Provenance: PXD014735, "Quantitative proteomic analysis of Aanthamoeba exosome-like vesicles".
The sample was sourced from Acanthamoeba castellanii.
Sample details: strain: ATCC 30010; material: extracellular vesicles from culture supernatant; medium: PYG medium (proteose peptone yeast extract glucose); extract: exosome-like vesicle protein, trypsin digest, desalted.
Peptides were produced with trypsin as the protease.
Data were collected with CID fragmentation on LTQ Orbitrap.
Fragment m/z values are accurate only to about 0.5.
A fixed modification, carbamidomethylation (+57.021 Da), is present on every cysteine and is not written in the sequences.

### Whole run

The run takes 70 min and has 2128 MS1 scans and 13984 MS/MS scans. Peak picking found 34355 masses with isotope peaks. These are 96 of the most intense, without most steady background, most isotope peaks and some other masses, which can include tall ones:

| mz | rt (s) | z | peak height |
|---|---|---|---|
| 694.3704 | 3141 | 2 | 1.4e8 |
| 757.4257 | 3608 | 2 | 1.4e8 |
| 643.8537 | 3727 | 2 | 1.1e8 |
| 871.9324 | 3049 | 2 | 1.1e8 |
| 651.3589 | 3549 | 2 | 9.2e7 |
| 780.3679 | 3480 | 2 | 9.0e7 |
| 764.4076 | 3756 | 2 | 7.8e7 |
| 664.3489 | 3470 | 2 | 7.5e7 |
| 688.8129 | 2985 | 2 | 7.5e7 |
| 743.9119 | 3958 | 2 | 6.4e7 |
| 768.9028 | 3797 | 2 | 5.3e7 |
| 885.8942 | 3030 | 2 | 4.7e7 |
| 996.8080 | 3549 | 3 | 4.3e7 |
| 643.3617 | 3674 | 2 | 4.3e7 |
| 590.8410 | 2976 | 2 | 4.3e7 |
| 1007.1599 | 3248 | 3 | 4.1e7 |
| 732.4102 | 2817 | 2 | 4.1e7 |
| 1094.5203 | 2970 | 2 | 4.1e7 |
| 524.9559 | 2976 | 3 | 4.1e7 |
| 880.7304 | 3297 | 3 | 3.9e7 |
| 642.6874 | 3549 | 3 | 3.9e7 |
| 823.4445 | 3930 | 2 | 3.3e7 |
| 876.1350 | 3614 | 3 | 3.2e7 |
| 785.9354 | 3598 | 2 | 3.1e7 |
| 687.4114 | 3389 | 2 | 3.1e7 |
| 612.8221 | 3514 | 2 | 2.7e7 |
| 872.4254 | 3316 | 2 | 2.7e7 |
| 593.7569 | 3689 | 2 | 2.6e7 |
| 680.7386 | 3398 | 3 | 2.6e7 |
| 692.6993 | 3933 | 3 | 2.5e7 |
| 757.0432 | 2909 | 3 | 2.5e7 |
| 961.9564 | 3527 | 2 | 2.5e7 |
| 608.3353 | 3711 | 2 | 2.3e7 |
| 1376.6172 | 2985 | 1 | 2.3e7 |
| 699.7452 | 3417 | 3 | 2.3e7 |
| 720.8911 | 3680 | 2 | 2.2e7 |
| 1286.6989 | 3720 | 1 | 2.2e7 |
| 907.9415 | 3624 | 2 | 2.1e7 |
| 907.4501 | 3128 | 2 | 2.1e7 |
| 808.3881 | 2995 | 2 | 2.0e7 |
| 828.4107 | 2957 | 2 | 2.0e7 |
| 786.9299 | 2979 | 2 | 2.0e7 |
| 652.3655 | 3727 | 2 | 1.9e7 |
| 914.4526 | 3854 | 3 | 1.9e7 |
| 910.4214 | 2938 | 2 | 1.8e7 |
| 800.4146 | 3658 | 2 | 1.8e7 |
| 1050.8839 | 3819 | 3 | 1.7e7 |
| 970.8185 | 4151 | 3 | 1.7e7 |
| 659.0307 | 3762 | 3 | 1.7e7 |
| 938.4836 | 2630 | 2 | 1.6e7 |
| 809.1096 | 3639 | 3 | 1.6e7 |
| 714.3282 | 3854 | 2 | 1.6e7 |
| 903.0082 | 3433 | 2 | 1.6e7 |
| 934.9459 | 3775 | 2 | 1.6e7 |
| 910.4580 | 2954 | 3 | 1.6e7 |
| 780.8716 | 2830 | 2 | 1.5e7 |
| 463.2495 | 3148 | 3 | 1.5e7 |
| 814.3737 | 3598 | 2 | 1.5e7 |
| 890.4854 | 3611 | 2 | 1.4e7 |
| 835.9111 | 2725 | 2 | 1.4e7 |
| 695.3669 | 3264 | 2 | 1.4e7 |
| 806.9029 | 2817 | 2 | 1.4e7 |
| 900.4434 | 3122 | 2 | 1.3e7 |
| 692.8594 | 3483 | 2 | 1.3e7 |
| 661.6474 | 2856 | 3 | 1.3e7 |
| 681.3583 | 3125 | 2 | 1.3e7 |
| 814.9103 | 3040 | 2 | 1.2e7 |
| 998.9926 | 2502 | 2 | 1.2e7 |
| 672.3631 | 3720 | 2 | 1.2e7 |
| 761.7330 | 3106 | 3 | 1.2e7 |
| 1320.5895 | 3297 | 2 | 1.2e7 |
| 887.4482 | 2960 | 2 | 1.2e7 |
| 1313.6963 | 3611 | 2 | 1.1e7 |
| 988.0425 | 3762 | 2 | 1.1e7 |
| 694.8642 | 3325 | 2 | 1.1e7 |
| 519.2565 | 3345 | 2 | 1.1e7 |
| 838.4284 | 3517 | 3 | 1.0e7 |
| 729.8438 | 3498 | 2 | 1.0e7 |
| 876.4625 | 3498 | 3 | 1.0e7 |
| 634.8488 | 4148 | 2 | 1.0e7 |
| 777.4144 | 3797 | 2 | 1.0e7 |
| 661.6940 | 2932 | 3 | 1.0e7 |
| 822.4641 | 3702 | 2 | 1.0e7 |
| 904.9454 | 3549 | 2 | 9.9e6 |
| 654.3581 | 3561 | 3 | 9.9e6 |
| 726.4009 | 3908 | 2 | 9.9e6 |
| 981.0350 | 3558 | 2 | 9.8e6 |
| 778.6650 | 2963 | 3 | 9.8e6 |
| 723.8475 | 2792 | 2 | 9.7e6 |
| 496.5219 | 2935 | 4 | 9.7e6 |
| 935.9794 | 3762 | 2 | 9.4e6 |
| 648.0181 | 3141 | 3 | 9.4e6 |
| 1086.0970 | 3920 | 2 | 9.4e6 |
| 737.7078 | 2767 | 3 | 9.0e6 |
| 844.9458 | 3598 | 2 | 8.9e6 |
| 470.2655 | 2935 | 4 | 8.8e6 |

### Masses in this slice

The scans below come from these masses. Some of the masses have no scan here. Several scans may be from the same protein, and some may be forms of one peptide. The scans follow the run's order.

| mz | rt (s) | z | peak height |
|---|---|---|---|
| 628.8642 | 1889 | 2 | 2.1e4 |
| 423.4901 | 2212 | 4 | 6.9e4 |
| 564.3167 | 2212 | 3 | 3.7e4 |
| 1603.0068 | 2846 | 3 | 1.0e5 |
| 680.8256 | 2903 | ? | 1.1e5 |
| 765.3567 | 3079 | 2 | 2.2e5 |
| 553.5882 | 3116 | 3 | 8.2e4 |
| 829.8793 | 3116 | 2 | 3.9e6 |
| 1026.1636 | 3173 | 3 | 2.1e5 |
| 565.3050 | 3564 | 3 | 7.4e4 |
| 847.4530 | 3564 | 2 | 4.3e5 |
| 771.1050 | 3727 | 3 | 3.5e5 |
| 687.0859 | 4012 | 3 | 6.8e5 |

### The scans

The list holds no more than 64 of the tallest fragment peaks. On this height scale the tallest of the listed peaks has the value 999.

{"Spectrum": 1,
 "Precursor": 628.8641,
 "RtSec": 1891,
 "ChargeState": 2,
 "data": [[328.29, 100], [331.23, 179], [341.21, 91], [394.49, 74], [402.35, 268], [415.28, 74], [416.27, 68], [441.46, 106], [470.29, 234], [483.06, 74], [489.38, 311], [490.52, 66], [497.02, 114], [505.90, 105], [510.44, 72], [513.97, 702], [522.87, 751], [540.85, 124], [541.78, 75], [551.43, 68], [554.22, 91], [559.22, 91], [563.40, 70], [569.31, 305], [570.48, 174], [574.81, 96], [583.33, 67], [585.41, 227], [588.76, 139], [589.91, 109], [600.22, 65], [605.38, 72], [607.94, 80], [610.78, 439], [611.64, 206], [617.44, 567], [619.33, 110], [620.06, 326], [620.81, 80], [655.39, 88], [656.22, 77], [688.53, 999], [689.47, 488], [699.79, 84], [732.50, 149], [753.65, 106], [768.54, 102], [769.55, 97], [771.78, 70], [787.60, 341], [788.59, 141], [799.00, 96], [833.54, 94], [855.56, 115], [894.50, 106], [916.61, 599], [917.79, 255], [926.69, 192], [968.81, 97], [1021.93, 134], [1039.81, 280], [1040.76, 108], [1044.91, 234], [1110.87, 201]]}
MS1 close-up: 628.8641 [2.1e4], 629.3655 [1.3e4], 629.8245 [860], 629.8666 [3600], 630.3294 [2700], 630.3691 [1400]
Likeliest peptide: VLQEVAQSAIAK
Confidence: near certain
From: C8 sterol isomerase (ACA1_374200, L8GHW5)
What each peak is: 331.23 -> y3, 341.21 -> b3, 394.49 -> y8++, 402.35 -> y4, 470.29 -> b4, 489.38 -> y5, 490.52 -> y5 iso1, 522.87 -> y10++, 551.43 -> b5-H2O, 569.31 -> b5, 617.44 -> y6, 620.06 -> precursor-H2O++, 688.53 -> y7, 689.47 -> y7 iso1, 768.54 -> b7, 787.60 -> y8, 788.59 -> y8 iso1, 855.56 -> b8, 916.61 -> y9, 917.79 -> y9 iso1, 926.69 -> b9, 1039.81 -> b10, 1040.76 -> b10 iso1, 1044.91 -> y10, 1110.87 -> b11

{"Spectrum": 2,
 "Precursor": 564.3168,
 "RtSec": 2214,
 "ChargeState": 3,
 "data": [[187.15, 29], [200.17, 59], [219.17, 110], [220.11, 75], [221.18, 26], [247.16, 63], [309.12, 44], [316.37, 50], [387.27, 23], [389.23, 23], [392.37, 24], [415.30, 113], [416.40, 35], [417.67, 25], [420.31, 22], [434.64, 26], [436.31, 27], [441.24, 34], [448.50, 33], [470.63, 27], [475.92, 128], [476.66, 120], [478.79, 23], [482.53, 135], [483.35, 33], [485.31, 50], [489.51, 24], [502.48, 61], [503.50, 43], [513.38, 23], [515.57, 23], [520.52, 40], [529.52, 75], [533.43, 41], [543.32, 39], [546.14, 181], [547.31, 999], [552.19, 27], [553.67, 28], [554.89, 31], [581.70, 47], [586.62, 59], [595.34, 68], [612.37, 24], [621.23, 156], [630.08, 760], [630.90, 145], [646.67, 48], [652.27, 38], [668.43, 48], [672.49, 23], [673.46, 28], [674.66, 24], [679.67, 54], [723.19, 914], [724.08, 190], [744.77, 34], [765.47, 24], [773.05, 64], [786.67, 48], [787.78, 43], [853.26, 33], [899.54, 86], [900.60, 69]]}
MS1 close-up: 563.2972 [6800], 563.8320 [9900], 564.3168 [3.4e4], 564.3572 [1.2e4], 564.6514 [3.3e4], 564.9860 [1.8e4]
Likeliest peptide: FVSVPHGASHAVITIR
Confidence: near certain
From: tripeptidyl-peptidase II (ACA1_149240, L8HEC6)
What each peak is: 219.17 -> a2, 247.16 -> b2, 415.30 -> b4-H2O, 416.40 -> b4-H2O iso1, 476.66 -> y14-H2O+++ or y14-NH3+++, 482.53 -> y14+++, 546.14 -> b11++, 621.23 -> y12-H2O++ or y12-NH3++, 630.08 -> y12++, 672.49 -> y6, 723.19 -> y14++

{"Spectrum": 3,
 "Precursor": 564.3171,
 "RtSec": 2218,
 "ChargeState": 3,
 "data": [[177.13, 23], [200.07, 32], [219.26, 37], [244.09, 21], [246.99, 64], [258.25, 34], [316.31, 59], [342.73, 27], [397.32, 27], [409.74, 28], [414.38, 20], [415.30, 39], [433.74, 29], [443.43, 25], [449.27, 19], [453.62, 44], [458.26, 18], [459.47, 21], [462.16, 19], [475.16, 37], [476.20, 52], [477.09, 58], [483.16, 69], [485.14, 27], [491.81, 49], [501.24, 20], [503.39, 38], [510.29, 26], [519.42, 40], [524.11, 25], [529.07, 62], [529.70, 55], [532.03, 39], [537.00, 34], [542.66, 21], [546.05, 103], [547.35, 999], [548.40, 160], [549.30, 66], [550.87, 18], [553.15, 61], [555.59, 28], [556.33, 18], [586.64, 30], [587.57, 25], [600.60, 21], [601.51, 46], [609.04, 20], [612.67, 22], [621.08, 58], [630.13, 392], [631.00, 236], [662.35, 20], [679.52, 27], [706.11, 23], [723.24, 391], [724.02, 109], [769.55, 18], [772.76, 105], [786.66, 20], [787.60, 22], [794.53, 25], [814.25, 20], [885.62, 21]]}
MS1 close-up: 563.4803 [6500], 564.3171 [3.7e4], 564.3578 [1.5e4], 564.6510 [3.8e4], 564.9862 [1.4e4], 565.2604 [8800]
The same precursor as scan 2 and at about the same time. Recurring here: scan 2's b2, b11++, y12++ and y14++.
Likeliest peptide: FVSVPHGASHAVITIR
Confidence: likely
From: tripeptidyl-peptidase II (ACA1_149240, L8HEC6), if the peptide is right
What each peak is: 246.99 -> b2, 546.05 -> b11++, 630.13 -> y12++, 723.24 -> y14++, 772.76 -> y15++

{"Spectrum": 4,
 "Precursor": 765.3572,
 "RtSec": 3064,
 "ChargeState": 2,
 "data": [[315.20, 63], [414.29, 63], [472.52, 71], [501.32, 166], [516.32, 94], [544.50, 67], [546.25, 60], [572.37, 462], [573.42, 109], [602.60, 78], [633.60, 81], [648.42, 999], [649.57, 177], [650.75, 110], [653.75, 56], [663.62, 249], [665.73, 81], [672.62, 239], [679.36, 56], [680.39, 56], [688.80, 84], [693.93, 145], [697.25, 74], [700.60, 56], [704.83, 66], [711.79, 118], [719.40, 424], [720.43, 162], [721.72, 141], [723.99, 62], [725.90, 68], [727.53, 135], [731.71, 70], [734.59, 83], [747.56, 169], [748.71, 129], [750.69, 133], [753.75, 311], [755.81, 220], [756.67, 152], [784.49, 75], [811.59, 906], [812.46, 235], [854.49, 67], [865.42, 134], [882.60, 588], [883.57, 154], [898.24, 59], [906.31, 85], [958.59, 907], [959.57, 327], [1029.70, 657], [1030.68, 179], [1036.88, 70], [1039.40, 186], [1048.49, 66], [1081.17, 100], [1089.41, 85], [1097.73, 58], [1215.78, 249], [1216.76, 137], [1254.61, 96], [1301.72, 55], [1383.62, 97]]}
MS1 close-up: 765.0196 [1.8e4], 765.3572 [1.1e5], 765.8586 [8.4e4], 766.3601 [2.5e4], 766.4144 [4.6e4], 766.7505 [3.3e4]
Likeliest peptide: GEQWAFYPGAFEK
Confidence: near certain
From: C8 sterol isomerase (ACA1_374200, L8GHW5)
What each peak is: 315.20 -> b3, 501.32 -> b4, 544.50 -> a5, 572.37 -> b5, 573.42 -> b5 iso1, 648.42 -> y6, 649.57 -> y6 iso1, 663.62 -> y11-H2O++, 672.62 -> y11++, 719.40 -> b6, 720.43 -> b6 iso1, 811.59 -> y7, 812.46 -> y7 iso1, 854.49 -> a7, 865.42 -> b7-NH3, 882.60 -> b7, 883.57 -> b7 iso1, 958.59 -> y8, 959.57 -> y8 iso1, 1029.70 -> y9, 1030.68 -> y9 iso1, 1215.78 -> y10, 1216.76 -> y10 iso1, 1254.61 -> b11, 1383.62 -> b12

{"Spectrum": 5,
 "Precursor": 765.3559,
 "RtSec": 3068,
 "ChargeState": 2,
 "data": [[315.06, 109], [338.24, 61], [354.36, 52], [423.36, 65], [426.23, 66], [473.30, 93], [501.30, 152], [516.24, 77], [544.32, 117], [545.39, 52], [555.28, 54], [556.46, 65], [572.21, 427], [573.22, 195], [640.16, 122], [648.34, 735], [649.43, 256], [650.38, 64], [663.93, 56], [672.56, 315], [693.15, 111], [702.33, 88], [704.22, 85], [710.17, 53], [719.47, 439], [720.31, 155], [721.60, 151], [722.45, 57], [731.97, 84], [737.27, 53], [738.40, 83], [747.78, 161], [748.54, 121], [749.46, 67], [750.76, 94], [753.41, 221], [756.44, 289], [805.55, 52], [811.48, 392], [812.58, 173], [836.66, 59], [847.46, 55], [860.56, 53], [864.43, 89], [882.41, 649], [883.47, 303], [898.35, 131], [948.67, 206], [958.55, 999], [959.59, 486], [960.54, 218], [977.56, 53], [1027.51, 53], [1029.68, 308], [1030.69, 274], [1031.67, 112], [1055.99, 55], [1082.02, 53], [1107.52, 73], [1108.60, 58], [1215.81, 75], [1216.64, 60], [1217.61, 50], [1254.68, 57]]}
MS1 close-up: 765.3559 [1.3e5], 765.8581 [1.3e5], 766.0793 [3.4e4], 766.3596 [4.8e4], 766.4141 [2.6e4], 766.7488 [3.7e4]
Same precursor as scan 4 and at about the same time. The peaks in common include scan 4's b7, b11, y6, y7, y8, y9, y10 and y11++.
Likeliest peptide: GEQWAFYPGAFEK
Confidence: near certain
From: C8 sterol isomerase (ACA1_374200, L8GHW5)
What each peak is: 315.06 -> b3, 423.36 -> y3, 473.30 -> a4, 501.30 -> b4, 544.32 -> a5, 555.28 -> b5-NH3, 572.21 -> b5, 573.22 -> b5 iso1, 648.34 -> y6, 649.43 -> y6 iso1, 672.56 -> y11++, 702.33 -> b6-NH3, 719.47 -> b6, 720.31 -> b6 iso1, 756.44 -> precursor-H2O++, 811.48 -> y7, 812.58 -> y7 iso1, 864.43 -> b7-H2O, 882.41 -> b7, 883.47 -> b7 iso1, 958.55 -> y8, 959.59 -> y8 iso1, 1029.68 -> y9, 1107.52 -> b10, 1108.60 -> b10 iso1, 1215.81 -> y10, 1216.64 -> y10 iso1, 1254.68 -> b11

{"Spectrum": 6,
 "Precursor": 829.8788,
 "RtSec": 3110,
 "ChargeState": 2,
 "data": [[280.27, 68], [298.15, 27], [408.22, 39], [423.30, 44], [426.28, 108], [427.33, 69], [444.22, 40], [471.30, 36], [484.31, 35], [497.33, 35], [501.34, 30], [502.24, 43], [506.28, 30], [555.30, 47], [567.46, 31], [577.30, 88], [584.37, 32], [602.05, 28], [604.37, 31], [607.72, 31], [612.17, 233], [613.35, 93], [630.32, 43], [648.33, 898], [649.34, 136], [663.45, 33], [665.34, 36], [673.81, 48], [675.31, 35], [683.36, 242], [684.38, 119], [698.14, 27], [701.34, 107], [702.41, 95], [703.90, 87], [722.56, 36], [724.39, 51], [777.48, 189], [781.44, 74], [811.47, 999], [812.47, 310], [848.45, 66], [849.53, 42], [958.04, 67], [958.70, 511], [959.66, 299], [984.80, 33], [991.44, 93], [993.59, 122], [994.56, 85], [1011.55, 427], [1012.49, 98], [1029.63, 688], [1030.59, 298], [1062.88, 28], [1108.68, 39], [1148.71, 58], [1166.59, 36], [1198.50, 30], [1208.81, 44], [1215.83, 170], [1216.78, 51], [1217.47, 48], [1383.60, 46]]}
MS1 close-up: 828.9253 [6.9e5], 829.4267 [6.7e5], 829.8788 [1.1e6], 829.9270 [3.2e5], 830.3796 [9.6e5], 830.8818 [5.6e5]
Compared with scan 4, the neutral mass is about 129.04 Da heavier. Recurring here: scan 4's y6, y7, y8, y9 and y10. Shifted by that mass: scan 4's b3 to 444.22 (b4 here), b4 to 630.32 (b5 here), b5 to 701.34 (b6 here), b6 to 848.45 (b7 here), b7 to 1011.55 (b8 here).
Likeliest peptide: EGEQWAFYPGAFEK
Confidence: near certain
From: C8 sterol isomerase (ACA1_374200, L8GHW5)
What each peak is: 298.15 -> b3-H2O, 423.30 -> y3, 426.28 -> b4-H2O, 444.22 -> b4, 612.17 -> b5-H2O, 630.32 -> b5, 648.33 -> y6, 649.34 -> y6 iso1, 683.36 -> b6-H2O, 701.34 -> b6, 811.47 -> y7, 812.47 -> y7 iso1, 848.45 -> b7, 849.53 -> b7 iso1, 958.70 -> y8, 959.66 -> y8 iso1, 993.59 -> b8-H2O, 1011.55 -> b8, 1012.49 -> b8 iso1, 1029.63 -> y9, 1030.59 -> y9 iso1, 1108.68 -> b9, 1148.71 -> b10-NH3, 1215.83 -> y10, 1216.78 -> y10 iso1, 1383.60 -> b12

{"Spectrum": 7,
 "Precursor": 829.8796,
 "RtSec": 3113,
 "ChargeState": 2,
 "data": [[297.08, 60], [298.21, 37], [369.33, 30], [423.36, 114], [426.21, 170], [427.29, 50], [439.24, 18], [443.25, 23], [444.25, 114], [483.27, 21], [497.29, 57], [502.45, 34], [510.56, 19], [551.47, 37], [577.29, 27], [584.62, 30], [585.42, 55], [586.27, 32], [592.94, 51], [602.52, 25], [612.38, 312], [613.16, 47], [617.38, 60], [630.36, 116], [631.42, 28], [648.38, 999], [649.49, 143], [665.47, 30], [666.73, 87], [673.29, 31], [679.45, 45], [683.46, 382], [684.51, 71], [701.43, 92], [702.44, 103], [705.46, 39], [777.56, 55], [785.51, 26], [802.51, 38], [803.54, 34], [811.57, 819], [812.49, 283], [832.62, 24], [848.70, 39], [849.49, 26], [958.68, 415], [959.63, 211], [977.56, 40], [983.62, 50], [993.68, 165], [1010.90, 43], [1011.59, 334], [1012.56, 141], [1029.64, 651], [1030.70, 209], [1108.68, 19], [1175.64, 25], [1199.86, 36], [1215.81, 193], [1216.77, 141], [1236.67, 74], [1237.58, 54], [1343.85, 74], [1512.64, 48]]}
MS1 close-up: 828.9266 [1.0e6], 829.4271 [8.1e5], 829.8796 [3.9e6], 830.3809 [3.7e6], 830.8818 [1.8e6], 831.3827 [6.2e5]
Same precursor as scan 6 and at about the same time. The peaks in common include scan 6's b8, b9, y3, y6, y7, y8, y9 and y10.
Likeliest peptide: EGEQWAFYPGAFEK
Confidence: near certain
From: C8 sterol isomerase (ACA1_374200, L8GHW5)
What each peak is: 423.36 -> y3, 426.21 -> b4-H2O, 444.25 -> b4, 551.47 -> y5, 602.52 -> a5, 612.38 -> b5-H2O, 630.36 -> b5, 648.38 -> y6, 649.49 -> y6 iso1, 683.46 -> b6-H2O, 701.43 -> b6, 811.57 -> y7, 812.49 -> y7 iso1, 958.68 -> y8, 959.63 -> y8 iso1, 983.62 -> a8, 993.68 -> b8-H2O, 1011.59 -> b8, 1029.64 -> y9, 1030.70 -> y9 iso1, 1108.68 -> b9, 1215.81 -> y10, 1216.77 -> y10 iso1, 1236.67 -> b11, 1237.58 -> b11 iso1, 1343.85 -> y11, 1512.64 -> b13

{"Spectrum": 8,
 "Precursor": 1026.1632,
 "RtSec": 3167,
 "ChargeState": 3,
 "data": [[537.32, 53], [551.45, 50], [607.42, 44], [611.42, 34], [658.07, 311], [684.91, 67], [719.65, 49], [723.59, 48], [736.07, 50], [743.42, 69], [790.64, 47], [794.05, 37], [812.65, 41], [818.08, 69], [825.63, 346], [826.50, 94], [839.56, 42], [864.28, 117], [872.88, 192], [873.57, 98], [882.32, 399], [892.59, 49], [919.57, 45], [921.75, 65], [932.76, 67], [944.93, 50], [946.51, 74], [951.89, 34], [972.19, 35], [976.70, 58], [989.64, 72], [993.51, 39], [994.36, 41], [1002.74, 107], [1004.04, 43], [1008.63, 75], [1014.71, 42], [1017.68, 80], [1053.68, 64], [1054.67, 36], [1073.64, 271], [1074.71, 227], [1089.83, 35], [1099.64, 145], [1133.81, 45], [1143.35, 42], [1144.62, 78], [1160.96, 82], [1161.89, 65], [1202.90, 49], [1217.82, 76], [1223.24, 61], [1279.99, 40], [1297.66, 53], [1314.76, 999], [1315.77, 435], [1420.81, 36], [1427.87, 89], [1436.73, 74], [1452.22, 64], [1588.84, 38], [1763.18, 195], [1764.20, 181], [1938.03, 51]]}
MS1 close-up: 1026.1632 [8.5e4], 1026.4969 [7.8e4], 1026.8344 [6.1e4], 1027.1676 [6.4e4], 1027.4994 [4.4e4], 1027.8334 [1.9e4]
Likeliest peptide: unknown

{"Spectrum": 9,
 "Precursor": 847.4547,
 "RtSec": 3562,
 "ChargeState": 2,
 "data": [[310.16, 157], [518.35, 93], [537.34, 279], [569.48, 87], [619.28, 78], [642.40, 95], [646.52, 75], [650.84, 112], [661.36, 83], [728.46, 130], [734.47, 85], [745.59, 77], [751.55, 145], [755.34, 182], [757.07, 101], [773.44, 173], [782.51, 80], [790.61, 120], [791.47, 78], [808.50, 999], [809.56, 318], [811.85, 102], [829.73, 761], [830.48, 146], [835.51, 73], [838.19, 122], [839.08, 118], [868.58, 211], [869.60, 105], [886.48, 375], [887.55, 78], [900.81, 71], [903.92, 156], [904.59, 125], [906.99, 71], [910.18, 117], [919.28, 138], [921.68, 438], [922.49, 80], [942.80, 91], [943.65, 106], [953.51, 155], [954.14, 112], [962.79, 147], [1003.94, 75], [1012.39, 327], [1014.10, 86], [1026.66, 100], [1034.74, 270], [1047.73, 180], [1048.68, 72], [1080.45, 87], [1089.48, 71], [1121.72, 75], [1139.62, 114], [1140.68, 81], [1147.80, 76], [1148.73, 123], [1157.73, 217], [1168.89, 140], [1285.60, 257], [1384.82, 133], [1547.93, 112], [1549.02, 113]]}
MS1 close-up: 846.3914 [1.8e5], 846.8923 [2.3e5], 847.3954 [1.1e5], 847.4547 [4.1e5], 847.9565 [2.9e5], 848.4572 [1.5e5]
Likeliest peptide: DTSAGDLLLGTLQVYK
Confidence: near certain
From: tripeptidyl-peptidase II (ACA1_149240, L8HEC6)
What each peak is: 310.16 -> y2, 537.34 -> y4, 642.40 -> b7-H2O, 734.47 -> y6-NH3, 745.59 -> a8, 751.55 -> y6, 755.34 -> b8-H2O, 773.44 -> b8, 808.50 -> y7, 809.56 -> y7 iso1, 868.58 -> b9-H2O, 869.60 -> b9-H2O iso1, 886.48 -> b9, 887.55 -> b9 iso1, 904.59 -> y8-NH3, 921.68 -> y8, 922.49 -> y8 iso1, 943.65 -> b10, 1026.66 -> b11-H2O, 1034.74 -> y9, 1139.62 -> b12-H2O, 1140.68 -> b12-H2O iso1, 1147.80 -> y10, 1157.73 -> b12, 1285.60 -> b13, 1384.82 -> b14, 1547.93 -> b15, 1549.02 -> b15 iso1

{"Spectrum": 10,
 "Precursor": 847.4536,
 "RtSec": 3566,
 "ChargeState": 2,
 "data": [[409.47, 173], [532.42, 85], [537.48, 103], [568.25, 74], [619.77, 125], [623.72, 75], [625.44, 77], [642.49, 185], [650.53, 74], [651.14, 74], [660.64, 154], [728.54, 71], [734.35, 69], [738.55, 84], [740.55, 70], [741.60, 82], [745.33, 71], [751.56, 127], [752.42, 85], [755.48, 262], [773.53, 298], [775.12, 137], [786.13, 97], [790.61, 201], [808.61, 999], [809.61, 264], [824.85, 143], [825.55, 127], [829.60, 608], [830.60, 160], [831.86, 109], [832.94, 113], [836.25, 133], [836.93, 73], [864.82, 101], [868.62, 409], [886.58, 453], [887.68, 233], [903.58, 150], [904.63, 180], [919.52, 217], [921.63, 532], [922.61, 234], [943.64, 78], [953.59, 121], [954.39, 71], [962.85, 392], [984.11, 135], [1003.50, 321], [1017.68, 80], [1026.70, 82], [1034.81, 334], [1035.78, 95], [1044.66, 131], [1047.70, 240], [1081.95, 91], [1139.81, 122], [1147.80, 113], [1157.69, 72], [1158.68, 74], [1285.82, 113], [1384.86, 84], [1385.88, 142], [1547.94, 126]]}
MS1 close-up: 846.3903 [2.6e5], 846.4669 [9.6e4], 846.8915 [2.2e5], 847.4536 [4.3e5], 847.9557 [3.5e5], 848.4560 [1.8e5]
The same precursor as scan 9 and at about the same time. The peaks in common include that scan's b14, b15, y4, y6, y7, y8, y9 and y10.
Likeliest peptide: DTSAGDLLLGTLQVYK
Confidence: near certain
From: tripeptidyl-peptidase II (ACA1_149240, L8HEC6)
What each peak is: 409.47 -> y3, 537.48 -> y4, 642.49 -> b7-H2O, 650.53 -> y5, 660.64 -> y12++, 751.56 -> y6, 755.48 -> b8-H2O, 773.53 -> b8, 808.61 -> y7, 809.61 -> y7 iso1, 868.62 -> b9-H2O, 886.58 -> b9, 887.68 -> b9 iso1, 904.63 -> y8-NH3, 921.63 -> y8, 922.61 -> y8 iso1, 943.64 -> b10, 1026.70 -> b11-H2O, 1034.81 -> y9, 1035.78 -> y9 iso1, 1044.66 -> b11, 1139.81 -> b12-H2O, 1147.80 -> y10, 1157.69 -> b12, 1285.82 -> b13, 1384.86 -> b14, 1547.94 -> b15

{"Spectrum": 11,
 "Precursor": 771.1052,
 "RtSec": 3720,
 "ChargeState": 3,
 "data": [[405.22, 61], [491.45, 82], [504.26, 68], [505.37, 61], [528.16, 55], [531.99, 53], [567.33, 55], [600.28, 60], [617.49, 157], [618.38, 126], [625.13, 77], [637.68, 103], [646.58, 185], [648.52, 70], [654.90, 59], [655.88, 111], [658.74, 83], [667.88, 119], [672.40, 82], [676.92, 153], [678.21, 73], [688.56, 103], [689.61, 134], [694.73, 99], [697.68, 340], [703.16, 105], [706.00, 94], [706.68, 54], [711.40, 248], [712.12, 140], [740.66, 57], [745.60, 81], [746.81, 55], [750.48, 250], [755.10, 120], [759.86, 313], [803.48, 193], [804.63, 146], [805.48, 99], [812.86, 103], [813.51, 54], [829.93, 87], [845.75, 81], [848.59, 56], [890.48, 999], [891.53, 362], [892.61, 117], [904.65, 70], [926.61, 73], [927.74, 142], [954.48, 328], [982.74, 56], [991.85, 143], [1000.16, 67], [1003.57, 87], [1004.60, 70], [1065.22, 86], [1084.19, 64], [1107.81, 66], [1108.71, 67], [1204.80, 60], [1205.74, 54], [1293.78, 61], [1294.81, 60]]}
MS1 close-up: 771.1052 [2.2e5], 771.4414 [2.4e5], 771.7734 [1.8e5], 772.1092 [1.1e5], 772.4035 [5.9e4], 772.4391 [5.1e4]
Likeliest peptide: IAKPLNLPIFSNISDALVNGSK
Confidence: near certain
From: tripeptidyl-peptidase II (ACA1_149240, L8HEC6)
What each peak is: 405.22 -> y4, 504.26 -> y5, 617.49 -> y6, 637.68 -> b6, 654.90 -> b12++, 688.56 -> y7, 711.40 -> b13++, 750.48 -> b7, 755.10 -> b14++, 803.48 -> y8, 812.86 -> b15++, 890.48 -> y9, 891.53 -> y9 iso1, 904.65 -> b17++, 954.48 -> b18++, 1000.16 -> y19++, 1003.57 -> y10, 1004.60 -> y10 iso1, 1107.81 -> b10, 1204.80 -> y12, 1205.74 -> y12 iso1

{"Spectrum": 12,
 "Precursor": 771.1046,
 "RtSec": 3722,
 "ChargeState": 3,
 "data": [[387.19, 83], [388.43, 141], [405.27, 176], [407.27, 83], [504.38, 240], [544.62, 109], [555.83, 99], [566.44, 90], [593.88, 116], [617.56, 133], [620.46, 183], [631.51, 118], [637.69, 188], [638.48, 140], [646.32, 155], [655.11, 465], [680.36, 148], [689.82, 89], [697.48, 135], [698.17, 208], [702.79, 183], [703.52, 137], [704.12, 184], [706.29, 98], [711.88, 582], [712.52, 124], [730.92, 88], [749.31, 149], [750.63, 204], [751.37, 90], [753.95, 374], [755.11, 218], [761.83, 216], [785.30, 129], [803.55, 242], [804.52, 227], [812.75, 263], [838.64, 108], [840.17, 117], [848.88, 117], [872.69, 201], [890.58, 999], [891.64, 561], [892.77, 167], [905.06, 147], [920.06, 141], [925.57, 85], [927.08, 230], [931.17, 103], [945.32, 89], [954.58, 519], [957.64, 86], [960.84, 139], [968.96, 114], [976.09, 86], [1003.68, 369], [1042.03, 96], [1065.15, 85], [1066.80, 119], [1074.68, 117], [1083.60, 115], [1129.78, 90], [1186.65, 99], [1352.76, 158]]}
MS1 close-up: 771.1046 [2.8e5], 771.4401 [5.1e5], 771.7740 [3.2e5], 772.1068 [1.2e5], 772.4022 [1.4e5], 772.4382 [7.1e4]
Same precursor as scan 11 and at about the same time. The peaks in common include that scan's b13++, b15++, y4, y5, y6, y8, y9 and y10.
Likeliest peptide: IAKPLNLPIFSNISDALVNGSK
Confidence: very likely
From: tripeptidyl-peptidase II (ACA1_149240, L8HEC6)
What each peak is: 405.27 -> y4, 504.38 -> y5, 617.56 -> y6, 620.46 -> b6-NH3, 655.11 -> b12++, 711.88 -> b13++, 750.63 -> b7, 803.55 -> y8, 812.75 -> b15++, 890.58 -> y9, 891.64 -> y9 iso1, 945.32 -> b18-H2O++, 960.84 -> b9, 1003.68 -> y10

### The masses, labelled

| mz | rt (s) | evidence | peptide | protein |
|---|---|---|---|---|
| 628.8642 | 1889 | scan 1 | VLQEVAQSAIAK | C8 sterol isomerase (L8GHW5) |
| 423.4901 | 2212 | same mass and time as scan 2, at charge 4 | FVSVPHGASHAVITIR | tripeptidyl-peptidase II (L8HEC6) |
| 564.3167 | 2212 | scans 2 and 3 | FVSVPHGASHAVITIR | tripeptidyl-peptidase II (L8HEC6) |
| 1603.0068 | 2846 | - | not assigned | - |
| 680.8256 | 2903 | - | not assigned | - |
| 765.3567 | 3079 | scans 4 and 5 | GEQWAFYPGAFEK | C8 sterol isomerase (L8GHW5) |
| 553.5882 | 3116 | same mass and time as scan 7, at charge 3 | EGEQWAFYPGAFEK | C8 sterol isomerase (L8GHW5) |
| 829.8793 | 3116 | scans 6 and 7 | EGEQWAFYPGAFEK | C8 sterol isomerase (L8GHW5) |
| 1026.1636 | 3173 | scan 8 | not assigned | - |
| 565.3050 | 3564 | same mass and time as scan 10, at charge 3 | DTSAGDLLLGTLQVYK | tripeptidyl-peptidase II (L8HEC6) |
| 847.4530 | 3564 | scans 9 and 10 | DTSAGDLLLGTLQVYK | tripeptidyl-peptidase II (L8HEC6) |
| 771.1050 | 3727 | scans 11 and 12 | IAKPLNLPIFSNISDALVNGSK | tripeptidyl-peptidase II (L8HEC6) |
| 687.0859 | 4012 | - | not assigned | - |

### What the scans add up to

- Scans 1, 4, 5, 6 and 7: 3 peptides of C8 sterol isomerase (ACA1_374200, L8GHW5). These scans cover residues 35-46 and 97-110 of its 186 residues.
- Scans 2, 9, 10, 11 and 12: 3 peptides of tripeptidyl-peptidase II (ACA1_149240, L8HEC6). These scans cover residues 656-671, 899-920 and 949-964 of its 1259 residues. Scan 3 may belong here too.